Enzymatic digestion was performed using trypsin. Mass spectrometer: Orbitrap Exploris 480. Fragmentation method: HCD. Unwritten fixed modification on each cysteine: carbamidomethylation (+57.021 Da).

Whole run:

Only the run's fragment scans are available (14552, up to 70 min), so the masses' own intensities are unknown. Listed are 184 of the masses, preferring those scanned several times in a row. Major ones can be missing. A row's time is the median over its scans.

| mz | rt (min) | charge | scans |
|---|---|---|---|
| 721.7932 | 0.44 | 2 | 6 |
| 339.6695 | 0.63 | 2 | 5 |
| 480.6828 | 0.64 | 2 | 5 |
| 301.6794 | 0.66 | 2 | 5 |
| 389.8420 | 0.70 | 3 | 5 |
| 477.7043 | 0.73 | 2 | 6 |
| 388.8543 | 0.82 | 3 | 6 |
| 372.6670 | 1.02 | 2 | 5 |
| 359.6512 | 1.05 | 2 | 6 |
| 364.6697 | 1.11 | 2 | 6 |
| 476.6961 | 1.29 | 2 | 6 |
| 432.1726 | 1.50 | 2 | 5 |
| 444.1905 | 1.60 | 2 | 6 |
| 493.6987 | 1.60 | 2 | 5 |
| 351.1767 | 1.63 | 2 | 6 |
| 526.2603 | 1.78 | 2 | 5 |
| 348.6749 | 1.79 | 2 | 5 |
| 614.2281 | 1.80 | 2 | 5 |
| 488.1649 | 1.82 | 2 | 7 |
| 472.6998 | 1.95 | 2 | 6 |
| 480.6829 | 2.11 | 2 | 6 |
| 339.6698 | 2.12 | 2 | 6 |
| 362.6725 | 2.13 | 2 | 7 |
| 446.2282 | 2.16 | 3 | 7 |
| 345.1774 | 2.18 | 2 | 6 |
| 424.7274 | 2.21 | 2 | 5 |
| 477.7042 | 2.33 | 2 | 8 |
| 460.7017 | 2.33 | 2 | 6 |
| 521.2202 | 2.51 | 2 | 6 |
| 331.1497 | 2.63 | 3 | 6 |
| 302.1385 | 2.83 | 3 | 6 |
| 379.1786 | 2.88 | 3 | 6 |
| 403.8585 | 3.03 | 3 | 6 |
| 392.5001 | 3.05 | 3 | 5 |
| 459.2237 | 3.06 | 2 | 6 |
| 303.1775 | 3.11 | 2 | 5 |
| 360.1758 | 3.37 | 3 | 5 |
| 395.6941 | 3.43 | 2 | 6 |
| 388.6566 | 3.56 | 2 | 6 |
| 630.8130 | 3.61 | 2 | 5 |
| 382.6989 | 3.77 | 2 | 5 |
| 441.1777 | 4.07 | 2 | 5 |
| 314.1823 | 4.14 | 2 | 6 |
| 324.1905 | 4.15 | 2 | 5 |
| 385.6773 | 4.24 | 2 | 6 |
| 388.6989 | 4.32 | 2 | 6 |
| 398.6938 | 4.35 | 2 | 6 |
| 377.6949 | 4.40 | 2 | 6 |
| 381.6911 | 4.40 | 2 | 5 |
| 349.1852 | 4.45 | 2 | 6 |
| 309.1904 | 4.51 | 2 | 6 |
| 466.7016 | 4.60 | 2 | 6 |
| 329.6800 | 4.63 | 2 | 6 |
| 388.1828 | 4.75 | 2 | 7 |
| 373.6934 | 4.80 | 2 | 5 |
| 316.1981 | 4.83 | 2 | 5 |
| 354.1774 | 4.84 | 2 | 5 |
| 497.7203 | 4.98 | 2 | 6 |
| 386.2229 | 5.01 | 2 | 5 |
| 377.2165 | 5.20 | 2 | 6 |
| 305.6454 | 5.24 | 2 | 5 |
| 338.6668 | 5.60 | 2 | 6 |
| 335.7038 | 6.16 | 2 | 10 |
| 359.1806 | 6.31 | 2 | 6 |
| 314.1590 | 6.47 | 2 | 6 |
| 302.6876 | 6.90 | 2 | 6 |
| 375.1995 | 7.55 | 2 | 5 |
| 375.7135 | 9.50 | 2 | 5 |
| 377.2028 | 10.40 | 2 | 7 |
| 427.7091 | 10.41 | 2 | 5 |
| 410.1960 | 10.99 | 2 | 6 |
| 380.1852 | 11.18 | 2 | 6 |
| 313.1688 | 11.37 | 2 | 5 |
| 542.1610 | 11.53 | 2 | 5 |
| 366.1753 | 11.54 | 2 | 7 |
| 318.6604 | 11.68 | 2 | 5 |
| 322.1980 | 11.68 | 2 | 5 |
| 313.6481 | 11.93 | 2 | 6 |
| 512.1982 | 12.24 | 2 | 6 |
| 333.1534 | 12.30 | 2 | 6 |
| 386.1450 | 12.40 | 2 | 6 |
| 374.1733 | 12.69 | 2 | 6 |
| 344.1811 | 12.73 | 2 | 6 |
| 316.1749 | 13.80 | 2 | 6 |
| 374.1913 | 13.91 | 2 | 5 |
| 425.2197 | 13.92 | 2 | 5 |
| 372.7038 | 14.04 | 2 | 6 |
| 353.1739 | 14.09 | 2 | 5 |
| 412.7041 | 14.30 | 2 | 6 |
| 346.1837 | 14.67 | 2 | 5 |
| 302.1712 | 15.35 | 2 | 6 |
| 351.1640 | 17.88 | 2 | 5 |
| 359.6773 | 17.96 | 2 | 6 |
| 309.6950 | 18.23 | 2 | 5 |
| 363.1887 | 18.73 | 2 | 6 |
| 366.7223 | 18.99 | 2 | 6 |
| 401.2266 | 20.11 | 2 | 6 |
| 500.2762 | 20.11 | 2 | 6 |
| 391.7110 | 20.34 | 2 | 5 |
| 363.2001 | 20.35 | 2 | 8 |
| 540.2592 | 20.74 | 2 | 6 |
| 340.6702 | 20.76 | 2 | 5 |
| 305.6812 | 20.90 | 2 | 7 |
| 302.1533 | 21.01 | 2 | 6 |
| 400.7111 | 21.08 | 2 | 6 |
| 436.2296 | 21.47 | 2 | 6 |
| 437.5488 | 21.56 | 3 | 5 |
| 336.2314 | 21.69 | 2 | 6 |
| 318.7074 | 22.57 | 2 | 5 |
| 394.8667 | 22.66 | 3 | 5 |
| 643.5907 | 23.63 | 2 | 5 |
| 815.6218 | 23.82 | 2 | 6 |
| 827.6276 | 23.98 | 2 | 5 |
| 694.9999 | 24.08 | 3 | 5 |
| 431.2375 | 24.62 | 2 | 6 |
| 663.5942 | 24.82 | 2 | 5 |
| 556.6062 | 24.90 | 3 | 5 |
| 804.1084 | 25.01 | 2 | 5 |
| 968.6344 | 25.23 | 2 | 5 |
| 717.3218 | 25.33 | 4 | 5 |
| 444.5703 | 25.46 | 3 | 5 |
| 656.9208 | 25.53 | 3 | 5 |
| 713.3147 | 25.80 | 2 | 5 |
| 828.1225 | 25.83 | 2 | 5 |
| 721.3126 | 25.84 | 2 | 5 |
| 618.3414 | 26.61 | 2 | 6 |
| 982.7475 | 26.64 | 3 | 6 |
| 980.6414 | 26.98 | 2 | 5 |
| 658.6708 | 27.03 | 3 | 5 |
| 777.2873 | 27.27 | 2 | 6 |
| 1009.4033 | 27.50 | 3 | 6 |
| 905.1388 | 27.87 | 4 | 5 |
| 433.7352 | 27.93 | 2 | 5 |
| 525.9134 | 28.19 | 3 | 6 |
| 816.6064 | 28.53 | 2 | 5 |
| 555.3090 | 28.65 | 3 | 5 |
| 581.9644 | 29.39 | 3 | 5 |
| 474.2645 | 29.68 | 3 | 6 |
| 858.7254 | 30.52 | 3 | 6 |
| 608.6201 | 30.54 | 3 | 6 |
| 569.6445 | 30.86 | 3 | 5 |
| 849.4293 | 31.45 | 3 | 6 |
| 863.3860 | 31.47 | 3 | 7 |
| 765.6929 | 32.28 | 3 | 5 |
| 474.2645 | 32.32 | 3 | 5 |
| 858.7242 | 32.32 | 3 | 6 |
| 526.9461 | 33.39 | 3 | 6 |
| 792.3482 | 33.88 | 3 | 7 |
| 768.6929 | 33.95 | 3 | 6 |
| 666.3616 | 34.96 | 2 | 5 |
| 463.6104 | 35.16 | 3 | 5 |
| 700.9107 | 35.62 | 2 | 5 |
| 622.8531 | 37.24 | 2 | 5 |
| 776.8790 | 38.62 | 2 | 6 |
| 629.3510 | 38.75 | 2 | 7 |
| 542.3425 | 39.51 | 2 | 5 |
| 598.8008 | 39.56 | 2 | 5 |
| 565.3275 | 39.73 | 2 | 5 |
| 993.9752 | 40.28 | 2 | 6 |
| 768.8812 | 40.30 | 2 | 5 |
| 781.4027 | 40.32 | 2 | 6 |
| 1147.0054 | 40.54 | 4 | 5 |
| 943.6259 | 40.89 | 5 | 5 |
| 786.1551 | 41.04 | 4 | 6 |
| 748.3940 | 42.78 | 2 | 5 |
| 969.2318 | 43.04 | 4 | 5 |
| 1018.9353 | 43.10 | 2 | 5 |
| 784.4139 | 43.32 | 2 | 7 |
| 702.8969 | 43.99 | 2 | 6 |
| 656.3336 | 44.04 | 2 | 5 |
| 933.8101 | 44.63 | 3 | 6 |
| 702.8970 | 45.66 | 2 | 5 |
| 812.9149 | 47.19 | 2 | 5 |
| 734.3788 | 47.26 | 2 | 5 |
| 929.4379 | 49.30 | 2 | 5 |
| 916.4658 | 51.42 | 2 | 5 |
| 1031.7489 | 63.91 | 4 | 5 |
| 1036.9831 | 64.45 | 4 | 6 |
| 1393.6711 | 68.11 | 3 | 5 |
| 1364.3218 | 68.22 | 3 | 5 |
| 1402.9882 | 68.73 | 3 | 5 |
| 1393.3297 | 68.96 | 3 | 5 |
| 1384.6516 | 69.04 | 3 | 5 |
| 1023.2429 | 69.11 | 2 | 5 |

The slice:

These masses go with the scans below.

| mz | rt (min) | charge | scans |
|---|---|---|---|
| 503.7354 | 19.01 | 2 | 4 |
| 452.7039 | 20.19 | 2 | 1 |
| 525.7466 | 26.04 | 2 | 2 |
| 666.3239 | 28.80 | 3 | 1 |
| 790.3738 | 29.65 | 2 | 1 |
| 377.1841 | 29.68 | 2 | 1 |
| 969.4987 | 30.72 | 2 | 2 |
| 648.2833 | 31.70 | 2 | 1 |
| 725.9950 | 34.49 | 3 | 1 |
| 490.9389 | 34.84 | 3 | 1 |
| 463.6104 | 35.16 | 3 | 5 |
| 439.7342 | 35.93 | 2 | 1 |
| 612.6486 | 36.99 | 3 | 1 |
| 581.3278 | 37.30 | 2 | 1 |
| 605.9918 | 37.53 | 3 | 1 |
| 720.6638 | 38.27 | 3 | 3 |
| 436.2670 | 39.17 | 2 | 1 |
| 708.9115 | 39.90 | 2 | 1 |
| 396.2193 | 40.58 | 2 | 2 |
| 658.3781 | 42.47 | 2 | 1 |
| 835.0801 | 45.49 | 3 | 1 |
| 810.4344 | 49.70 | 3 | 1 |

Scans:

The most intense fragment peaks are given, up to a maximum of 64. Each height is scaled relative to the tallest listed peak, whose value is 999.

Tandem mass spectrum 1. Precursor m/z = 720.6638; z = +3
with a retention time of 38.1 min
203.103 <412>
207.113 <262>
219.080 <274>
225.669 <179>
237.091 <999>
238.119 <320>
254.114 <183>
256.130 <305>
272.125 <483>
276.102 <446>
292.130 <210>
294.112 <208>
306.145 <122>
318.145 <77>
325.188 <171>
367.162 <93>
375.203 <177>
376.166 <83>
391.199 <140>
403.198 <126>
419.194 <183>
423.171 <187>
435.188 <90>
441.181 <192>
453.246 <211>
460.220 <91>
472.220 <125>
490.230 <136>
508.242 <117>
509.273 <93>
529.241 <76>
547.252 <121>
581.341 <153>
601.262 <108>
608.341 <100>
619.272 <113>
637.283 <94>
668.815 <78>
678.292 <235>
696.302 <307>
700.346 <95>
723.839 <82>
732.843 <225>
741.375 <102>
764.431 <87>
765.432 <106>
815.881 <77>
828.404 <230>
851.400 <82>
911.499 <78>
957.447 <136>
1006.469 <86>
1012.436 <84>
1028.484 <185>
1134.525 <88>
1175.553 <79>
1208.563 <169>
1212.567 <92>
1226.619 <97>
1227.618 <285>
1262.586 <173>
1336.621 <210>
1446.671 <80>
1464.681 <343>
Identified fragments: {"y_2 +SM": 237.091, "y_3 +G": 294.112, "y_4 +F": 441.181, "y_7 +PSA": 696.302, "b_2 +TT": 203.103, "b_5 +SFA": 508.242, "b_6 +E": 637.283, "b_9 +SCK": 1012.436, "b_11 +PV": 1208.563, "b_12 +Q": 1336.621, "b_12^2": 668.815, "b_13 +Q": 1464.681, "b_13^2": 732.843, "y_2-H2O": 219.080, "y_3-H2O": 276.102, "y_4-H2O": 423.171, "y_7-H2O": 678.292, "b_3-H2O": 272.125, "b_4-H2O": 419.194, "b_5-H2O": 490.230, "b_6-H2O": 619.272, "b_13-H2O": 1446.671, "b_13-H2O^2": 723.839, "b_15-H2O^2": 815.881, "b_16-H2O^2": 851.400, "int. PSA-H2O": 238.119, "int. PSA": 256.130, "int. FGS": 292.130, "int. SFA": 306.145, "int. PVQ": 325.188, "int. SCK": 376.166, "int. PSAF": 403.198, "int. SFAE": 435.188, "int. PVQQ": 453.246, "int. PSAFG": 460.220, "int. PSAFGS": 547.252}
Proposed peptide: TTSFAESCKPVQQPSAFGSM [99%]

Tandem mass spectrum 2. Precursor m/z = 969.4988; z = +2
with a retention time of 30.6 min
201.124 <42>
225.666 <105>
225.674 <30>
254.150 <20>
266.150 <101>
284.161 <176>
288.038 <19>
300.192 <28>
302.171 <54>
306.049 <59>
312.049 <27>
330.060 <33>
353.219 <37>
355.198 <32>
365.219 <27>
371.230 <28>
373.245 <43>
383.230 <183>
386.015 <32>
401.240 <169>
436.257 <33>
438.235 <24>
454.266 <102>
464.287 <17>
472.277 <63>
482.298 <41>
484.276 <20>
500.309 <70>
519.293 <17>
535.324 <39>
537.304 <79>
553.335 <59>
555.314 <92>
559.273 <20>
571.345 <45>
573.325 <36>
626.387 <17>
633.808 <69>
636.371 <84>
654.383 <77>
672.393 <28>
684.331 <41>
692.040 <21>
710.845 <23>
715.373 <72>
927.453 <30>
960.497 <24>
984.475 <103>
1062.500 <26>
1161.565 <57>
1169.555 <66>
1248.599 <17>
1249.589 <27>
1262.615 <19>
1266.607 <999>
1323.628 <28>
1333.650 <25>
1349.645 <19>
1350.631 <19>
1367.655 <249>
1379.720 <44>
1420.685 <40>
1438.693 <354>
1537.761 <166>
Identified fragments: {"y_5": 559.273, "y_6 +R": 715.373, "y_8 +PD": 927.453, "y_9 +G": 984.475, "y_11 +GQ": 1169.555, "y_12 +P": 1266.607, "y_12^2": 633.808, "y_13 +T": 1367.655, "y_13^2": 684.331, "y_14 +A": 1438.693, "y_15 +V": 1537.761, "b_2 +VT": 201.124, "b_3 +T": 302.171, "b_4 +V": 401.240, "b_5 +V": 500.309, "b_6 +A": 571.345, "b_7 +T": 672.393, "b_14": 1379.720, "y_12-H2O": 1248.599, "y_12-NH3": 1249.589, "y_13-H2O": 1349.645, "y_13-NH3": 1350.631, "y_14-H2O": 1420.685, "y_14-H2O^2": 710.845, "b_3-H2O": 284.161, "b_4-H2O": 383.230, "b_5-H2O": 482.298, "b_6-H2O": 553.335, "b_7-H2O": 654.383, "a_4": 373.245, "prec-H2O^2": 960.497, "int. TVV": 300.192, "int. TVVA": 371.230}
Proposed peptide: VTTVVATPGQGPDRPQEVS [99%]

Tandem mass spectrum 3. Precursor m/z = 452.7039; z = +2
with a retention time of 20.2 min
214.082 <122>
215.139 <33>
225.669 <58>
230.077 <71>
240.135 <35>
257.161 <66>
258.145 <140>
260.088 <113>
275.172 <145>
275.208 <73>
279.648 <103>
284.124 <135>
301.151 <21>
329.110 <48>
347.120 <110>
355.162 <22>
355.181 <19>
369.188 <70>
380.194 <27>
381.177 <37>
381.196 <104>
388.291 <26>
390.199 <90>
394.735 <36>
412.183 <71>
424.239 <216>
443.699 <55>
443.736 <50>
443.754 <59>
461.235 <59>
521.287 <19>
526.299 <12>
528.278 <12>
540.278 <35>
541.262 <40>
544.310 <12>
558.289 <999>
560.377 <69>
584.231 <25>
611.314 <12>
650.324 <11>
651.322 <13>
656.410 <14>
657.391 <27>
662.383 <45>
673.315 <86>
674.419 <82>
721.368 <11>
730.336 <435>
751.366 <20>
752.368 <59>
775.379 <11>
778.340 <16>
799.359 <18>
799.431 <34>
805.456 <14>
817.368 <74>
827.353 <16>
Identified fragments: {"y_2 +QK": 275.172, "y_3 +D": 390.199, "y_4 +A": 461.235, "y_5 +P": 558.289, "y_5^2": 279.648, "y_6 +D": 673.315, "y_7 +G": 730.336, "y_8 +S": 817.368, "b_4": 347.120, "y_2-H2O": 257.161, "y_2-NH3": 258.145, "y_5-H2O": 540.278, "y_5-NH3": 541.262, "y_8-H2O": 799.359, "b_3-H2O": 214.082, "b_4-H2O": 329.110, "prec-H2O^2": 443.699, "int. SGD": 260.088, "int. DPA": 284.124, "int. PADQ": 412.183}
Proposed peptide: SSGDPADQK [99%]

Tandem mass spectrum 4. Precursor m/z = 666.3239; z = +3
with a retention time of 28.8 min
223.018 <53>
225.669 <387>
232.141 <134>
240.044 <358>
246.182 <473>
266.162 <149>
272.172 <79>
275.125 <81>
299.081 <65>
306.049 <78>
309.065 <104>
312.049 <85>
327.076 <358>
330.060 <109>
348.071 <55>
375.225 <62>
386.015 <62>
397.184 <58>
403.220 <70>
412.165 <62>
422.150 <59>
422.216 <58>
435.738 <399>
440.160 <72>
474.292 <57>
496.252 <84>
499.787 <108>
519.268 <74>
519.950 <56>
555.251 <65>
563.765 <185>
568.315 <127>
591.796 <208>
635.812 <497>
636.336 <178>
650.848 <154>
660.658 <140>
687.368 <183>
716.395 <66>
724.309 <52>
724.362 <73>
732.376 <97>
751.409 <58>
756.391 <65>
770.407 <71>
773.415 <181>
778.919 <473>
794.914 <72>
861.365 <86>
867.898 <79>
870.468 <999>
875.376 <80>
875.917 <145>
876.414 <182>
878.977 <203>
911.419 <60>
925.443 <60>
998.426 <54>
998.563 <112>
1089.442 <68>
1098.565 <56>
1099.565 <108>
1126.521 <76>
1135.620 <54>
Identified fragments: -
Proposed peptide: no peptide assigned

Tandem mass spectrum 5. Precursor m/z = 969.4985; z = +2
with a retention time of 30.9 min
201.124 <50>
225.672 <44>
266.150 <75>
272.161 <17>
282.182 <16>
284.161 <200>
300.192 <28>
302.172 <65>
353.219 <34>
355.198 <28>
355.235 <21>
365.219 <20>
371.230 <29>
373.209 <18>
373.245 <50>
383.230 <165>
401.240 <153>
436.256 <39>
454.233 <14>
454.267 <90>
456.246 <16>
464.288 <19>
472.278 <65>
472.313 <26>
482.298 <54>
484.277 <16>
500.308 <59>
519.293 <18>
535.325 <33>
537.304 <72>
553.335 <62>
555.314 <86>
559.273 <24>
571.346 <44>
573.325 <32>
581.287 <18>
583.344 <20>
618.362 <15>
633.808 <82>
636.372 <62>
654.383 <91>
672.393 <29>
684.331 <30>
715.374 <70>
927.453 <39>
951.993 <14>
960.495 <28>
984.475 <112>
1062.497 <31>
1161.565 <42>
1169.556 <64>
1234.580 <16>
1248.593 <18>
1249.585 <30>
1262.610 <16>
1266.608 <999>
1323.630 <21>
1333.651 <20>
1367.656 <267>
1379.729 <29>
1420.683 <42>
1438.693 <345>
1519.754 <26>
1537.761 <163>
Same precursor as scan 2 and at about the same time. Shared peaks include that scan's y_9, y_11, y_12, y_12^2, y_13, y_13^2, y_14 and y_15.
Identified fragments: {"y_5": 559.273, "y_6 +R": 715.374, "y_8 +PD": 927.453, "y_9 +G": 984.475, "y_11 +GQ": 1169.556, "y_12 +P": 1266.608, "y_12^2": 633.808, "y_13 +T": 1367.656, "y_13^2": 684.331, "y_14 +A": 1438.693, "y_15 +V": 1537.761, "b_2 +VT": 201.124, "b_3 +T": 302.172, "b_4 +V": 401.240, "b_5 +V": 500.308, "b_6 +A": 571.346, "b_7 +T": 672.393, "b_14": 1379.729, "y_12-H2O": 1248.593, "y_12-NH3": 1249.585, "y_14-H2O": 1420.683, "y_15-H2O": 1519.754, "b_3-H2O": 284.161, "b_4-H2O": 383.230, "b_5-H2O": 482.298, "b_6-H2O": 553.335, "b_7-H2O": 654.383, "a_4": 373.245, "a_5": 472.313, "prec-H2O^2": 960.495, "int. VAT": 272.161, "int. TVV-H2O": 282.182, "int. TVV": 300.192, "int. TVVA": 371.230, "int. PQEV": 454.233}
Proposed peptide: VTTVVATPGQGPDRPQEVS [99%]

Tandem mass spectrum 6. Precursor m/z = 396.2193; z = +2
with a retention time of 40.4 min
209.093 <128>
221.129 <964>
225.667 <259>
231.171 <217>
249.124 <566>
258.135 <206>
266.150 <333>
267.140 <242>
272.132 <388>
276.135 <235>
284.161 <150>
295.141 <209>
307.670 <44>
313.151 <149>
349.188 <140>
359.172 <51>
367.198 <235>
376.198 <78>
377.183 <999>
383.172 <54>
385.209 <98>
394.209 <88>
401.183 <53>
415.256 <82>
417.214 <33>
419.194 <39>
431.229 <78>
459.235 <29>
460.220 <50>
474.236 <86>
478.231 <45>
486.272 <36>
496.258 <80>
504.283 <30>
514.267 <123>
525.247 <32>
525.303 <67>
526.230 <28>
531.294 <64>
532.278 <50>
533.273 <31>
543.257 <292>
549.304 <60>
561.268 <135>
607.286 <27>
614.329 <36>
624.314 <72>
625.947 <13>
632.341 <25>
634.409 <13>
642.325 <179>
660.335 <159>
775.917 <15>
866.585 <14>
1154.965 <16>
Identified fragments: {"y_2 +VL": 231.171, "y_4 +PS": 415.256, "b_2 +TF": 249.124, "b_3 +Q": 377.183, "b_4 +P": 474.236, "b_5 +S": 561.268, "b_6 +V": 660.335, "y_5-H2O": 525.303, "b_3-H2O": 359.172, "b_5-H2O": 543.257, "b_6-H2O": 642.325, "a_2": 221.129, "a_3": 349.188, "a_5": 533.273, "a_6": 632.341, "int. PSV-H2O": 266.150, "int. FQ": 276.135, "int. PSV": 284.161, "int. QPS-H2O": 295.141, "int. QPS": 313.151, "int. FQPS": 460.220}
Proposed peptide: TFQPSVL [95%]

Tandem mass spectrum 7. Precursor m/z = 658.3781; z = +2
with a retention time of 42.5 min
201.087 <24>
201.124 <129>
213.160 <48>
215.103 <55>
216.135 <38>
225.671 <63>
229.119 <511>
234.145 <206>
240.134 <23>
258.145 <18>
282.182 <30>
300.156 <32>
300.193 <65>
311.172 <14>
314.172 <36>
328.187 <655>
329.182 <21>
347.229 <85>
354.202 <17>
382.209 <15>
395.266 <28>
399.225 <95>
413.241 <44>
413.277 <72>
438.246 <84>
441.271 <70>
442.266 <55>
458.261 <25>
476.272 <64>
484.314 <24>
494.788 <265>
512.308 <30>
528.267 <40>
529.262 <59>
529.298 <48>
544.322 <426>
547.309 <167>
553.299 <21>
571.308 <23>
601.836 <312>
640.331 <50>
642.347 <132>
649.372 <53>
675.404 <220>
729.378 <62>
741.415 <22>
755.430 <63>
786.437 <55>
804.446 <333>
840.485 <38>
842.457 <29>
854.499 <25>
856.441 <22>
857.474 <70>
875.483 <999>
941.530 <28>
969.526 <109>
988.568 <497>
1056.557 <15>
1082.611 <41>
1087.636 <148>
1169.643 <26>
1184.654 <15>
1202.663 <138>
Identified fragments: {"y_2 +SK": 234.145, "y_3 +L": 347.229, "y_4 +E": 476.272, "y_5 +A": 547.309, "y_6 +K": 675.404, "y_7 +E": 804.446, "y_8 +A": 875.483, "y_8^2": 438.246, "y_9 +I": 988.568, "y_9^2": 494.788, "y_10 +V": 1087.636, "y_10^2": 544.322, "y_11 +D": 1202.663, "y_11^2": 601.836, "b_2 +ID": 229.119, "b_3 +V": 328.187, "b_4 +I": 441.271, "b_5 +A": 512.308, "b_8 +EKA": 840.485, "b_9 +E": 969.526, "b_10 +L": 1082.611, "b_11 +S": 1169.643, "y_2-H2O": 216.135, "y_4-H2O": 458.261, "y_5-H2O": 529.298, "y_7-H2O": 786.437, "y_8-H2O": 857.474, "y_11-H2O": 1184.654, "a_2": 201.124, "a_3": 300.193, "a_4": 413.277, "a_5": 484.314, "a_9": 941.530, "prec-H2O^2": 649.372, "int. AE": 201.087, "int. VI": 213.160, "int. DV": 215.103, "int. EK-H2O": 240.134, "int. EK": 258.145, "int. AEK-H2O": 311.172, "int. IAE": 314.172, "int. AEK": 329.182, "int. DVIA": 399.225, "int. VIAE": 413.241, "int. IAEK": 442.266}
Proposed peptide: IDVIAEKAELSK [99%]

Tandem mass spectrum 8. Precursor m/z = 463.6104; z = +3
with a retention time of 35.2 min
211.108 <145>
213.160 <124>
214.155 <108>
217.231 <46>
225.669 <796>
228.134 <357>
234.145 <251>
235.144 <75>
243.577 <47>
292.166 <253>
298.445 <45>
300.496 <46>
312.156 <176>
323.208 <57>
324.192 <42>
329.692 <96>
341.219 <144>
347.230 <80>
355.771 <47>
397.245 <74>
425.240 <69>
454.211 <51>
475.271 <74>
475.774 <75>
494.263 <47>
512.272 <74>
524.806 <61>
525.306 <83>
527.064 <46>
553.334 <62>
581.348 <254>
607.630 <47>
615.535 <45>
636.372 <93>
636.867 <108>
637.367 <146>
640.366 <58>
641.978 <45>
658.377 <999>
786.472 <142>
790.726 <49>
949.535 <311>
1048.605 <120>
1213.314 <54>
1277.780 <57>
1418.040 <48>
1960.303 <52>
Identified fragments: {"y_2 +SK": 234.145, "y_3 +L": 347.230, "y_6 +PVD": 658.377, "y_6^2": 329.692, "y_7 +K": 786.472, "y_8 +Y": 949.535, "y_8^2": 475.271, "y_9 +V": 1048.605, "y_9^2": 524.806, "y_10^2 +I": 581.348, "b_2 +VQ": 228.134, "b_3 +I": 341.219, "y_6-H2O": 640.366, "y_11-H2O^2": 636.372, "y_11-NH3^2": 636.867, "b_2-NH3": 211.108, "b_3-H2O": 323.208, "b_3-NH3": 324.192, "int. IV": 213.160, "int. YK": 292.166, "int. PVD": 312.156, "int. PVDL": 425.240, "int. PVDLS": 512.272, "y_8^2 M+1": 475.774, "y_11-NH3^2 M+1": 637.367}
Proposed peptide: VQIVYKPVDLSK [99%]

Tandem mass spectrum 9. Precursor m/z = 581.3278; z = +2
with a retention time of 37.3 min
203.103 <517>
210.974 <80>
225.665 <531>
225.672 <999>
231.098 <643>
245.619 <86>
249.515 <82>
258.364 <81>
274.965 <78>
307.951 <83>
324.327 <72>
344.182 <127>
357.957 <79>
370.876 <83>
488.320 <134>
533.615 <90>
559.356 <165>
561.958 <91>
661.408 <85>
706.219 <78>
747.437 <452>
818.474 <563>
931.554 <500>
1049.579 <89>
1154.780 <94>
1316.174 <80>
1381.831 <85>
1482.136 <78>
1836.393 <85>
Identified fragments: {"y_4": 488.320, "y_5 +A": 559.356, "y_7 +ST": 747.437, "y_8 +A": 818.474, "y_9 +L": 931.554, "b_2 +TE": 231.098, "b_3 +L": 344.182, "a_2": 203.103}
Proposed peptide: TELASTASLLR [99%]

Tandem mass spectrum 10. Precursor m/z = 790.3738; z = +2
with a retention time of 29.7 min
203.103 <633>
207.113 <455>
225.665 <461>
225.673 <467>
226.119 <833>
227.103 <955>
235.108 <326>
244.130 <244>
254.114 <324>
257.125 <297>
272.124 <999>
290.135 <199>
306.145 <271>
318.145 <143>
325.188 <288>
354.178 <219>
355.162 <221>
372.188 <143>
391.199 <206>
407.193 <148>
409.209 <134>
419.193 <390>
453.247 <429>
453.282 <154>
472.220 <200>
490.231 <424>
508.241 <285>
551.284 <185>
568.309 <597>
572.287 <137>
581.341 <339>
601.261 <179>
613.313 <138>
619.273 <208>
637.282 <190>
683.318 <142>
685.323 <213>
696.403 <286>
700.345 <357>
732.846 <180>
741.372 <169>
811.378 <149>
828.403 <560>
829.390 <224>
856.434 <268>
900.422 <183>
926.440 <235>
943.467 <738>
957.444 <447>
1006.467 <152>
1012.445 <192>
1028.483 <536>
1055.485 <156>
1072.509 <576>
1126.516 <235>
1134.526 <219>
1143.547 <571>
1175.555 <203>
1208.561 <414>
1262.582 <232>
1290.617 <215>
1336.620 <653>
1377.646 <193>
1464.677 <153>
Against scan 1, this peptide measures about 580.24 Da lighter. Recurring here: scan 1's b_2, b_5, b_6, b_9, b_11, b_12, b_13 and b_13^2.
Identified fragments: {"y_2 +QP": 244.130, "y_3 +Q": 372.188, "y_5 +PV": 568.309, "y_6 +K": 696.403, "y_7 +C": 856.434, "y_8 +S": 943.467, "y_9 +E": 1072.509, "y_10 +A": 1143.547, "y_11 +F": 1290.617, "y_12 +S": 1377.646, "b_2 +TT": 203.103, "b_3 +S": 290.135, "b_5 +FA": 508.241, "b_6 +E": 637.282, "b_9 +SCK": 1012.445, "b_11 +PV": 1208.561, "b_12 +Q": 1336.620, "b_13 +Q": 1464.677, "b_13^2": 732.846, "y_2-H2O": 226.119, "y_2-NH3": 227.103, "y_3-H2O": 354.178, "y_3-NH3": 355.162, "y_4-H2O": 453.247, "y_5-NH3": 551.284, "y_8-NH3": 926.440, "y_9-NH3": 1055.485, "y_10-NH3": 1126.516, "b_3-H2O": 272.124, "b_4-H2O": 419.193, "b_5-H2O": 490.231, "b_6-H2O": 619.273, "int. SF-CO": 207.113, "int. SF": 235.108, "int. QQ": 257.125, "int. SFA": 306.145, "int. PVQ": 325.188, "int. TSFA": 407.193, "int. KPVQ": 453.282}
Proposed peptide: TTSFAESCKPVQQP [99%]

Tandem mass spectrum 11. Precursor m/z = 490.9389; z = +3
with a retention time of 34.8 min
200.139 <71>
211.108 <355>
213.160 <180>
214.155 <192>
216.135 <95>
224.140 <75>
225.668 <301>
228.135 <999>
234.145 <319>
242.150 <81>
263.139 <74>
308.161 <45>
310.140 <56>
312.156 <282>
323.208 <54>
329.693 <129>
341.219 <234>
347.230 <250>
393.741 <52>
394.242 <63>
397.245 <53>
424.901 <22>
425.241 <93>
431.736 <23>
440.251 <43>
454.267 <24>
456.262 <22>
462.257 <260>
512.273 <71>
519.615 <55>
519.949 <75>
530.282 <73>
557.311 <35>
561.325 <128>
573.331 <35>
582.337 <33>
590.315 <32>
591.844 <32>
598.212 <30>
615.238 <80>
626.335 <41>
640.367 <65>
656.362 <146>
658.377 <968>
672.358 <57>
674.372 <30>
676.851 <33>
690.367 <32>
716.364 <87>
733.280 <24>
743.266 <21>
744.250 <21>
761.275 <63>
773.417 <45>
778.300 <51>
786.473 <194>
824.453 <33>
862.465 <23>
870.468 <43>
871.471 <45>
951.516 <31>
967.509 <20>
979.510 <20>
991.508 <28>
Identified fragments: {"y_2 +SK": 234.145, "y_3 +L": 347.230, "y_4 +D": 462.257, "y_5 +V": 561.325, "y_6 +P": 658.377, "y_6^2": 329.693, "y_7 +K": 786.473, "y_7^2": 393.741, "b_2 +VQ": 228.135, "b_3 +I": 341.219, "y_2-H2O": 216.135, "y_6-H2O": 640.367, "y_11-NH3^2": 676.851, "b_2-NH3": 211.108, "b_3-H2O": 323.208, "a_2": 200.139, "int. IV": 213.160, "int. QI-CO": 214.155, "int. QI": 242.150, "int. PVD": 312.156, "int. PVDL": 425.241, "int. KPVD": 440.251, "int. PVDLS": 512.273, "y_7^2 M+1": 394.242}
Proposed peptide: VQIVY[+79.9663]KPVDLSK via the M+2 peak [90%]

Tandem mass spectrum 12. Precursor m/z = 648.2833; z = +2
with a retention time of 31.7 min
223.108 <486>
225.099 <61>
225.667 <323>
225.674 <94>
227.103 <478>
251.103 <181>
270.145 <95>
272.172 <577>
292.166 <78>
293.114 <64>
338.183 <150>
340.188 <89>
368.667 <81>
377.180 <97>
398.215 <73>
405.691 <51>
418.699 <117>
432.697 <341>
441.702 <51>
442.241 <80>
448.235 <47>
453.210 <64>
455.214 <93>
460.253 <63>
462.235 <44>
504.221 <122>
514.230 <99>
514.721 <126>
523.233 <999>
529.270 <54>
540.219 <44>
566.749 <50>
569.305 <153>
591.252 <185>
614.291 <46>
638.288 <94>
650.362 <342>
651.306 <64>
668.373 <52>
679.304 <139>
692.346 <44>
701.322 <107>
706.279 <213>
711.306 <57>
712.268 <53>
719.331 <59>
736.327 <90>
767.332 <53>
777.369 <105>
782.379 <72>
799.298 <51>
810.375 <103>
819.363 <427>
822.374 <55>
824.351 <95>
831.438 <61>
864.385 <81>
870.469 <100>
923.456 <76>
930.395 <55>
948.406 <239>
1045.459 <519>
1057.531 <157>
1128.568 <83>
Identified fragments: {"y_4": 504.221, "y_5 +S": 591.252, "y_6 +D": 706.279, "y_7 +L": 819.363, "y_8 +E": 948.406, "y_9 +P": 1045.459, "y_9^2": 523.233, "y_10^2 +S": 566.749, "b_2 +YS": 251.103, "y_2-NH3": 293.114, "y_8-H2O": 930.395, "y_9-H2O^2": 514.230, "y_9-NH3^2": 514.721, "a_2": 223.108, "int. SH": 225.099, "int. PE": 227.103, "int. PEL": 340.188, "int. LDSH": 453.210, "int. PELD": 455.214, "int. PELDSH": 679.304}
Proposed peptide: YSPELDSHGQY [99%]

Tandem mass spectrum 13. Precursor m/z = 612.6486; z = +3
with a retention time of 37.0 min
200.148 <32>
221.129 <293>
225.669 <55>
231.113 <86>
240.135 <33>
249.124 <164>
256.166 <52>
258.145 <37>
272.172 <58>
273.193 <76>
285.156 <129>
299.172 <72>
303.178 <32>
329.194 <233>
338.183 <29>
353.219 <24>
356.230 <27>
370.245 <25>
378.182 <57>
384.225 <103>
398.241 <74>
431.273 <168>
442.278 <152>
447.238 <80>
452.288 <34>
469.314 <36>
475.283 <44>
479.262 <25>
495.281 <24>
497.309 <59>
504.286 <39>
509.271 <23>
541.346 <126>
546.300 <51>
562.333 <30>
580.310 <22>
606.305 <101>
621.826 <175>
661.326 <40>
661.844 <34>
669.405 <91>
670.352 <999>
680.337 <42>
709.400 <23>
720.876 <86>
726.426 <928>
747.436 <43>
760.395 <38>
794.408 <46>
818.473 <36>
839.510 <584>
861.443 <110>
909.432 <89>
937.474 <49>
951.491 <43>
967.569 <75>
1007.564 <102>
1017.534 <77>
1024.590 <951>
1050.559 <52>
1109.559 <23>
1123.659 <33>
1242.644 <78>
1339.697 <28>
Identified fragments: {"y_3 +QRK": 431.273, "y_4 +D": 546.300, "y_5 +D": 661.326, "y_6 +V": 760.395, "y_7 +T": 861.443, "y_9 +GV": 1017.534, "y_9^2": 509.271, "y_11 +PQ": 1242.644, "y_11^2": 621.826, "y_12 +P": 1339.697, "y_12^2": 670.352, "y_13^2 +T": 720.876, "y_14^2 +F": 794.408, "b_2 +FT": 249.124, "y_12-NH3^2": 661.844, "b_2-H2O": 231.113, "b_3-H2O": 378.182, "a_2": 221.129, "int. GVT-H2O": 240.135, "int. GVT": 258.145, "int. QGV": 285.156, "int. PPQGV": 479.262, "int. PPQGVT": 580.310}
Proposed peptide: FTFTPPQGVTVDDQRK [99%]
Probably co-isolated: VVGQLGQVLGPR, charge 2, m/z 611.87; its peaks: b_3 256.166, y_2 272.172, y_3 329.194, b_4 384.225, y_4 442.278, b_5 497.309, y_5 541.346, y_6 669.405, y_7 726.426, y_8 839.510, y_9 967.569, y_10 1024.590, y_11 1123.659

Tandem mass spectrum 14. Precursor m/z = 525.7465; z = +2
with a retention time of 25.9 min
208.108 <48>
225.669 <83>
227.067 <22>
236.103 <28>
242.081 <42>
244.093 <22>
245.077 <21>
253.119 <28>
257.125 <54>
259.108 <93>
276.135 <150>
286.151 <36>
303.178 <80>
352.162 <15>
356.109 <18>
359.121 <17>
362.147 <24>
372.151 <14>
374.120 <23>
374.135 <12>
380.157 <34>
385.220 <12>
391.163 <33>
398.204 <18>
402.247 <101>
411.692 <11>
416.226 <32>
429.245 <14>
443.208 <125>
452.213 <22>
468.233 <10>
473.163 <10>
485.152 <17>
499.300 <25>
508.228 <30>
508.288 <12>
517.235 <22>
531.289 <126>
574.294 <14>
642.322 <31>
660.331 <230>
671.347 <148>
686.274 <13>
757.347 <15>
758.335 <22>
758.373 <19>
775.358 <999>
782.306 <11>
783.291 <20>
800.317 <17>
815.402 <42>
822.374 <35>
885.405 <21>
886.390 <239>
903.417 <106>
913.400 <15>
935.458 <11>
Identified fragments: {"y_2 +QR": 303.178, "y_3 +V": 402.247, "y_4 +E": 531.289, "y_5 +E": 660.331, "y_6 +D": 775.358, "y_7 +Q": 903.417, "y_7^2": 452.213, "b_2 +FQ": 276.135, "b_3 +D": 391.163, "y_2-NH3": 286.151, "y_3-NH3": 385.220, "y_5-H2O": 642.322, "y_6-H2O": 757.347, "y_6-NH3": 758.335, "y_7-H2O": 885.405, "y_7-NH3": 886.390, "y_7-H2O^2": 443.208, "b_2-NH3": 259.108, "b_3-NH3": 374.135, "prec-NH3^2": 517.235, "int. DE-H2O": 227.067, "int. QD": 244.093, "int. DE": 245.077, "int. DEE-H2O": 356.109, "int. DEE": 374.120}
Proposed peptide: FQDEEVQR [99%]

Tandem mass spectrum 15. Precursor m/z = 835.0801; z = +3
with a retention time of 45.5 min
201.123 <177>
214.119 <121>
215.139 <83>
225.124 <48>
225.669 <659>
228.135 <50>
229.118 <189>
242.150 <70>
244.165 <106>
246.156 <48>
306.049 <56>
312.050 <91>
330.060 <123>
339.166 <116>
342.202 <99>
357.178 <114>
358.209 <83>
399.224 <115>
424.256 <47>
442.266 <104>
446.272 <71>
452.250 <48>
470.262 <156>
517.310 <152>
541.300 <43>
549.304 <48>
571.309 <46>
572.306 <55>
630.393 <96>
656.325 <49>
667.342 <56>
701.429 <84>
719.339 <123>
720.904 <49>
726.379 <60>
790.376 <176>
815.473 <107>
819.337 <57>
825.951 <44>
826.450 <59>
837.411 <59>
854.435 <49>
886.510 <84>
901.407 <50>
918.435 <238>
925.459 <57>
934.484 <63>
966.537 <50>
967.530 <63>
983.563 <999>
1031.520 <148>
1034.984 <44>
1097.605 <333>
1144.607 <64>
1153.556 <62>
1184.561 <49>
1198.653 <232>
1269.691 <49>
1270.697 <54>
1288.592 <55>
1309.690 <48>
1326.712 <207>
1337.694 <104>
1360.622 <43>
Identified fragments: {"y_2 +PK": 244.165, "y_3 +N": 358.209, "y_5 +VD": 572.306, "y_6 +M[+15.9949]": 719.339, "y_7 +A": 790.376, "y_8 +Q": 918.435, "y_9 +I": 1031.520, "y_10 +L": 1144.607, "b_3 +ELN": 357.178, "b_4 +L": 470.262, "b_5 +A": 541.300, "b_6 +D": 656.325, "b_12": 1288.592, "y_7-CH4SO": 726.379, "y_8-CH4SO": 854.435, "y_8-NH3": 901.407, "b_2-H2O": 225.124, "b_3-H2O": 339.166, "b_4-H2O": 452.250, "b_9-H2O": 925.459, "a_2": 215.139, "a_4": 442.266}
Proposed peptide: ELNLADSSLSEEALIQAM[+15.9949]VDNPK [99%]
Probably co-isolated: DLLGATNPANALAGTLR, charge 2, m/z 834.46; its peaks: b_2 229.118, b_3 342.202, b_4 399.224, y_4 446.272, y_5 517.310, b_6 571.309, y_6 630.393, y_7 701.429, y_8 815.473, y_9 886.510, y_10 983.563, y_11 1097.605, y_12 1198.653, y_13 1269.691, y_14 1326.712

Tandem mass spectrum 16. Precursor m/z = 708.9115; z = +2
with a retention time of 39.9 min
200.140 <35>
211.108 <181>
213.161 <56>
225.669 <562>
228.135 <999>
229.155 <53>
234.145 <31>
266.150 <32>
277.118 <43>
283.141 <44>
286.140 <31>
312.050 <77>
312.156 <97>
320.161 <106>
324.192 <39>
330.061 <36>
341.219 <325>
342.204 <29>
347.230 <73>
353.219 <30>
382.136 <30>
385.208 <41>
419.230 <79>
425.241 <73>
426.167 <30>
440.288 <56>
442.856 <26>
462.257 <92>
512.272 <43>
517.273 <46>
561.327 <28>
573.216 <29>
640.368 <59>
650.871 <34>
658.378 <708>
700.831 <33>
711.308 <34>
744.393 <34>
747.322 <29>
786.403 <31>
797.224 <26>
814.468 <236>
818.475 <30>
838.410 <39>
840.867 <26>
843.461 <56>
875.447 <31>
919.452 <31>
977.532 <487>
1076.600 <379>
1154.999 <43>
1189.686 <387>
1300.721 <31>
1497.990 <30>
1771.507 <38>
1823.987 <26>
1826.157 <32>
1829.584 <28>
Compared with scan 8, the neutral mass is about 28.00 Da heavier. Recurring here: scan 8's b_2, b_3, y_2, y_3 and y_6. Shifted by that mass: scan 8's y_7 to 814.468, y_8 to 977.532, y_9 to 1076.600.
Identified fragments: {"y_2 +SK": 234.145, "y_3 +L": 347.230, "y_4 +D": 462.257, "y_5 +V": 561.327, "y_6 +P": 658.378, "y_7 +K[+27.9949]": 814.468, "y_8 +Y": 977.532, "y_9 +V": 1076.600, "y_10 +I": 1189.686, "b_2 +VQ": 228.135, "b_3 +I": 341.219, "b_4 +V": 440.288, "y_6-H2O": 640.368, "y_11-NH3": 1300.721, "b_2-NH3": 211.108, "b_3-NH3": 324.192, "a_2": 200.140, "int. IV": 213.161, "int. PVD": 312.156, "int. YK[+27.9949]": 320.161, "int. K[+27.9949]PV": 353.219, "int. VYK[+27.9949]": 419.230, "int. PVDL": 425.241, "int. PVDLS": 512.272}
Proposed peptide: VQIVYK[+27.9949]PVDLSK [90%]

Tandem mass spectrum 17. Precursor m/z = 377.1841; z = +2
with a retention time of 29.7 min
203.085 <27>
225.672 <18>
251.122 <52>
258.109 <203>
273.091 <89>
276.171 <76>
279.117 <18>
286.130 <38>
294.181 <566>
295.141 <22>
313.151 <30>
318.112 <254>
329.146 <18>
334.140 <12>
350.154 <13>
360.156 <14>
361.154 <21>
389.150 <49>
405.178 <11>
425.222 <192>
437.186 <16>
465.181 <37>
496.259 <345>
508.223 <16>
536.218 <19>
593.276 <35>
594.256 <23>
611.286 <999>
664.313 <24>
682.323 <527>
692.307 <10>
Identified fragments: {"y_2 +FK": 294.181, "y_3 +M": 425.222, "y_4 +A": 496.259, "y_5 +D": 611.286, "y_6 +A": 682.323, "b_3 +AAD": 258.109, "b_4 +A": 329.146, "y_2-H2O": 276.171, "y_5-H2O": 593.276, "y_5-NH3": 594.256, "y_6-H2O": 664.313, "int. AM": 203.085, "int. MF-CO": 251.122, "int. MF": 279.117, "int. DAM": 318.112, "int. AMF": 350.154, "int. ADAM": 389.150, "int. DAMF": 465.181}
Proposed peptide: AADAMFK [99%]

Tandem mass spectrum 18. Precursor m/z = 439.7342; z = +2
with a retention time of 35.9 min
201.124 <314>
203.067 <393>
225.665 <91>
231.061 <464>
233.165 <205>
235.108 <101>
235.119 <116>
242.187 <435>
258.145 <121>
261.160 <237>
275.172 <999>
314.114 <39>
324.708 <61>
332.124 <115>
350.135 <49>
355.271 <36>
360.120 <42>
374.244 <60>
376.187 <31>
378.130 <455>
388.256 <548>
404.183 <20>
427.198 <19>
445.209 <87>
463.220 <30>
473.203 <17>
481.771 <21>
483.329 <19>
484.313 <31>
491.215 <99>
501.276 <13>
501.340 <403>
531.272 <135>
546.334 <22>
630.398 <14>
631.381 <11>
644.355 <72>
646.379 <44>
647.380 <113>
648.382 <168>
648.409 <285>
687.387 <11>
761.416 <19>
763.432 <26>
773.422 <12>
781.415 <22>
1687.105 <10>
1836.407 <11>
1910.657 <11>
Identified fragments: {"y_2 +KQ": 275.172, "y_3 +I": 388.256, "y_4 +L": 501.340, "y_5 +F": 648.409, "y_5^2": 324.708, "y_6 +D": 763.432, "b_2 +DD": 231.061, "b_3 +F": 378.130, "b_4 +L": 491.215, "y_2-NH3": 258.145, "y_4-H2O": 483.329, "y_4-NH3": 484.313, "y_5-NH3": 631.381, "b_3-H2O": 360.120, "b_4-H2O": 473.203, "a_2": 203.067, "a_3": 350.135, "a_4": 463.220, "int. FL-CO": 233.165, "int. IK": 242.187, "int. FL": 261.160, "int. LIK": 355.271, "int. FLI": 374.244, "int. DFL": 376.187}
Proposed peptide: DDFLIKQ [99%]

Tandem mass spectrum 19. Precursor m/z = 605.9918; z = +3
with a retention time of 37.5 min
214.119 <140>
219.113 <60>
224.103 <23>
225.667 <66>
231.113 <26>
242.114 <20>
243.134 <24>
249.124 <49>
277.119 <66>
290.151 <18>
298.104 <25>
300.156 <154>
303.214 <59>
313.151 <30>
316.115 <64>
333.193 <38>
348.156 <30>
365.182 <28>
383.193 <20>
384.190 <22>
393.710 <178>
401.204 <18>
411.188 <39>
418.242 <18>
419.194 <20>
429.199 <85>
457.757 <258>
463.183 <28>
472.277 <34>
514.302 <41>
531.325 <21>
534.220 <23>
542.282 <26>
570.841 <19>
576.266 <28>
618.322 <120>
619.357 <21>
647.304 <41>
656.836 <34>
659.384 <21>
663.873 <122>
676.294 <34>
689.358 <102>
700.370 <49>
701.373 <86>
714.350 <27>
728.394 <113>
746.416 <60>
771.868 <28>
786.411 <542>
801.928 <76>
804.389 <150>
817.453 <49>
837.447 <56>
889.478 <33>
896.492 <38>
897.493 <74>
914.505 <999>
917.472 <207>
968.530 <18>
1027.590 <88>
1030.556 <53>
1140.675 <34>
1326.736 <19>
Identified fragments: -
Proposed peptide: no confident match

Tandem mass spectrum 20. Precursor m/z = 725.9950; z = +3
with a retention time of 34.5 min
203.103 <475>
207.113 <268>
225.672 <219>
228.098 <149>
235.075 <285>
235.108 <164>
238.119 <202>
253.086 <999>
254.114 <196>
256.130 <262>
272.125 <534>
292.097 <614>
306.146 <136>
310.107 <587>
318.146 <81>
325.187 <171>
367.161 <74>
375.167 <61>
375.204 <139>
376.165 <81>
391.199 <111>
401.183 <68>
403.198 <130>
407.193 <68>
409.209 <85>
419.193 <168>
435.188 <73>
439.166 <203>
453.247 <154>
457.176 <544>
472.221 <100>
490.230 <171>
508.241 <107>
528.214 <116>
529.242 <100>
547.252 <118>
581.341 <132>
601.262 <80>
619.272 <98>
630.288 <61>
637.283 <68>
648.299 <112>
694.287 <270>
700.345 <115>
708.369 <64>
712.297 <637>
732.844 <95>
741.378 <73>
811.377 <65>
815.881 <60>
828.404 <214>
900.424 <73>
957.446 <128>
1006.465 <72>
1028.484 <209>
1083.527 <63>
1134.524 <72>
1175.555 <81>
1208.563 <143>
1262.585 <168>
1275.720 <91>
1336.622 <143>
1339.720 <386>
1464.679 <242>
Relative to scan 1, this peptide measures about 15.99 Da heavier. The peaks in common include scan 1's b_2, b_5, b_6, b_11, b_12, b_13 and b_13^2. Moved by the same mass: that scan's y_2 to 253.086, y_3 to 310.107, y_4 to 457.176, y_7 to 712.297.
Identified fragments: {"y_2 +SM[+15.9949]": 253.086, "y_3 +G": 310.107, "y_4 +F": 457.176, "y_5 +A": 528.214, "y_7 +PS": 712.297, "b_2 +TT": 203.103, "b_5 +SFA": 508.241, "b_6 +E": 637.283, "b_11": 1208.563, "b_12 +Q": 1336.622, "b_13 +Q": 1464.679, "b_13^2": 732.844, "y_2-H2O": 235.075, "y_3-H2O": 292.097, "y_4-H2O": 439.166, "y_7-CH4SO": 648.299, "y_7-H2O": 694.287, "b_3-H2O": 272.125, "b_4-H2O": 419.193, "b_5-H2O": 490.230, "b_6-H2O": 619.272, "b_15-H2O^2": 815.881, "int. SF-CO": 207.113, "int. SF": 235.108, "int. PSA-H2O": 238.119, "int. PSA": 256.130, "int. SFA": 306.146, "int. PVQ": 325.187, "int. SCK": 376.165, "int. PSAF": 403.198, "int. TSFA": 407.193, "int. SFAE": 435.188, "int. PVQQ": 453.247, "int. PSAFGS": 547.252}
Proposed peptide: TTSFAESCKPVQQPSAFGSM[+15.9949] [99%]

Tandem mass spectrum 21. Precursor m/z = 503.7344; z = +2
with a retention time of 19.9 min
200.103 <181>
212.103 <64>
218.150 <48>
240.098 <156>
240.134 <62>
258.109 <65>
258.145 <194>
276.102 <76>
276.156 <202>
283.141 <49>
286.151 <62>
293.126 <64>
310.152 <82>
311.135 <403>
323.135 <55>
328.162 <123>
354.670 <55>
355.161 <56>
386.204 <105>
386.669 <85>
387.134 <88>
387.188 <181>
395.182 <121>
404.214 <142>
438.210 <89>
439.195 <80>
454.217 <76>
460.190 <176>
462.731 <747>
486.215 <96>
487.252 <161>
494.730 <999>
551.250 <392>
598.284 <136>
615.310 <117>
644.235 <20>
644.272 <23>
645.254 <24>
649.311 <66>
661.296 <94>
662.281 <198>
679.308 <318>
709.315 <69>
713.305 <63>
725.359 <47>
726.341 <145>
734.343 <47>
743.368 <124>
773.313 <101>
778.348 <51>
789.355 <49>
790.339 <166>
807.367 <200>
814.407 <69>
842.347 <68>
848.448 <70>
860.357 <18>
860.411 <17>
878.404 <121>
Identified fragments: {"y_2 +EK": 276.156, "y_3 +Q": 404.214, "y_4 +M[+15.9949]": 551.250, "y_5 +Q": 679.308, "y_6 +Q": 807.367, "y_7 +A": 878.404, "b_2 +QA": 200.103, "b_3 +Q": 328.162, "b_7": 860.357, "y_2-H2O": 258.145, "y_3-H2O": 386.204, "y_3-NH3": 387.188, "y_4-CH4SO": 487.252, "y_5-CH4SO": 615.310, "y_5-H2O": 661.296, "y_5-NH3": 662.281, "y_6-CH4SO": 743.368, "y_6-H2O": 789.355, "y_6-NH3": 790.339, "y_6-H2O^2": 395.182, "y_7-CH4SO": 814.407, "b_3-H2O": 310.152, "b_3-NH3": 311.135, "b_4-H2O": 438.210, "b_4-NH3": 439.195, "b_6-H2O": 713.305, "b_7-H2O": 842.347, "prec-H2O^2": 494.730, "int. QE-H2O": 240.098, "int. QE": 258.109, "int. QM[+15.9949]": 276.102}
Proposed peptide: QAQQM[+15.9949]QEK [99%]

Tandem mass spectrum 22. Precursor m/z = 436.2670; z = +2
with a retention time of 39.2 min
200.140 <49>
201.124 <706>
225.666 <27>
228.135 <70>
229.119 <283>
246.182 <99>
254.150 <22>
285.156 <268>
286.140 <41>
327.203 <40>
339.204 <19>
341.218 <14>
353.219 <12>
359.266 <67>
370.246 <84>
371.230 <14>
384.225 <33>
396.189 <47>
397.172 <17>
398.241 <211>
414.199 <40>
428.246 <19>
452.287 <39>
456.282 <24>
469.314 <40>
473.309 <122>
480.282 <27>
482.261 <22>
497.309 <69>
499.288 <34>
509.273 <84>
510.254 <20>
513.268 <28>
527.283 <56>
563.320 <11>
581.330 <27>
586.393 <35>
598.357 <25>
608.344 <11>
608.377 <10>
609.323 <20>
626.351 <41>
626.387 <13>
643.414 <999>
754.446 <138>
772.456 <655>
Identified fragments: {"y_2 +VK": 246.182, "y_3 +L": 359.266, "y_4 +N": 473.309, "y_5 +I": 586.393, "y_6 +G": 643.414, "y_7 +E": 772.456, "b_2 +VE": 229.119, "b_3 +G": 286.140, "b_5 +IN": 513.268, "b_6 +L": 626.351, "y_4-NH3": 456.282, "y_6-NH3": 626.387, "y_7-H2O": 754.446, "b_6-H2O": 608.344, "b_6-NH3": 609.323, "a_2": 201.124, "a_6": 598.357, "int. IN-CO": 200.140, "int. IN": 228.135, "int. GIN": 285.156, "int. NLV": 327.203, "int. INL": 341.218, "int. GINL": 398.241, "int. EGIN": 414.199}
Proposed peptide: VEGINLVK [99%]

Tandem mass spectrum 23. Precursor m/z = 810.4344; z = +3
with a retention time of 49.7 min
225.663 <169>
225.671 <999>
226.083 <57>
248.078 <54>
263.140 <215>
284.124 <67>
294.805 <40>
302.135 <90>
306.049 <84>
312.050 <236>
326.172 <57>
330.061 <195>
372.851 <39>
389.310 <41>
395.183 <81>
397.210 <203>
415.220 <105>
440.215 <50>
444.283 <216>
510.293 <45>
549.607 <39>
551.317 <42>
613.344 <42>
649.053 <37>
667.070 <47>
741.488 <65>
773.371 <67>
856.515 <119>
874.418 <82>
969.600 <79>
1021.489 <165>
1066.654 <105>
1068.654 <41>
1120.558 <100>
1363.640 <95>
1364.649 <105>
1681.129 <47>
Identified fragments: {"y_4": 444.283, "y_7 +ALI": 741.488, "y_8 +D": 856.515, "y_9 +L": 969.600, "y_10 +P": 1066.654, "b_5": 613.344, "b_6 +C": 773.371, "b_7 +T": 874.418, "b_8 +F": 1021.489, "b_9 +V": 1120.558, "b_11 +EN": 1363.640, "int. PLD": 326.172, "int. PLDA": 397.210, "int. VENP": 440.215, "int. PLDAL": 510.293, "b_11 M+1": 1364.649}
Proposed peptide: RINTQCTFVENPLDALIPSLK [99%]

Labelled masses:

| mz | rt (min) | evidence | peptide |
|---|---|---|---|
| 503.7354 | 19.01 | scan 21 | QAQQM[+15.9949]QEK |
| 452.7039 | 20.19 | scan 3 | SSGDPADQK |
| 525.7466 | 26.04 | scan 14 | FQDEEVQR |
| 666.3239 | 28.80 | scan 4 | not assigned |
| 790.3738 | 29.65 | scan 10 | TTSFAESCKPVQQP |
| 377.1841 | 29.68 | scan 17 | AADAMFK |
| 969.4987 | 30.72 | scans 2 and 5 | VTTVVATPGQGPDRPQEVS |
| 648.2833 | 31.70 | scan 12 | YSPELDSHGQY |
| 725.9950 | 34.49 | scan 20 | TTSFAESCKPVQQPSAFGSM[+15.9949] |
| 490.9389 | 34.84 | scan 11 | VQIVY[+79.9663]KPVDLSK via the M+2 peak |
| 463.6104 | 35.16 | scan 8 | VQIVYKPVDLSK |
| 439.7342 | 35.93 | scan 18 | DDFLIKQ |
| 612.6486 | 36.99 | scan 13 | FTFTPPQGVTVDDQRK |
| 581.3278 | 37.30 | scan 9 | TELASTASLLR |
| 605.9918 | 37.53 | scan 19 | not assigned |
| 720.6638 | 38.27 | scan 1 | TTSFAESCKPVQQPSAFGSM |
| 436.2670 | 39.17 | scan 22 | VEGINLVK |
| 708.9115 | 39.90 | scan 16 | VQIVYK[+27.9949]PVDLSK |
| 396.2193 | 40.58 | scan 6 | TFQPSVL |
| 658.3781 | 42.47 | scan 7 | IDVIAEKAELSK |
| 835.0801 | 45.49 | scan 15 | ELNLADSSLSEEALIQAM[+15.9949]VDNPK |
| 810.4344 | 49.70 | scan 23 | RINTQCTFVENPLDALIPSLK |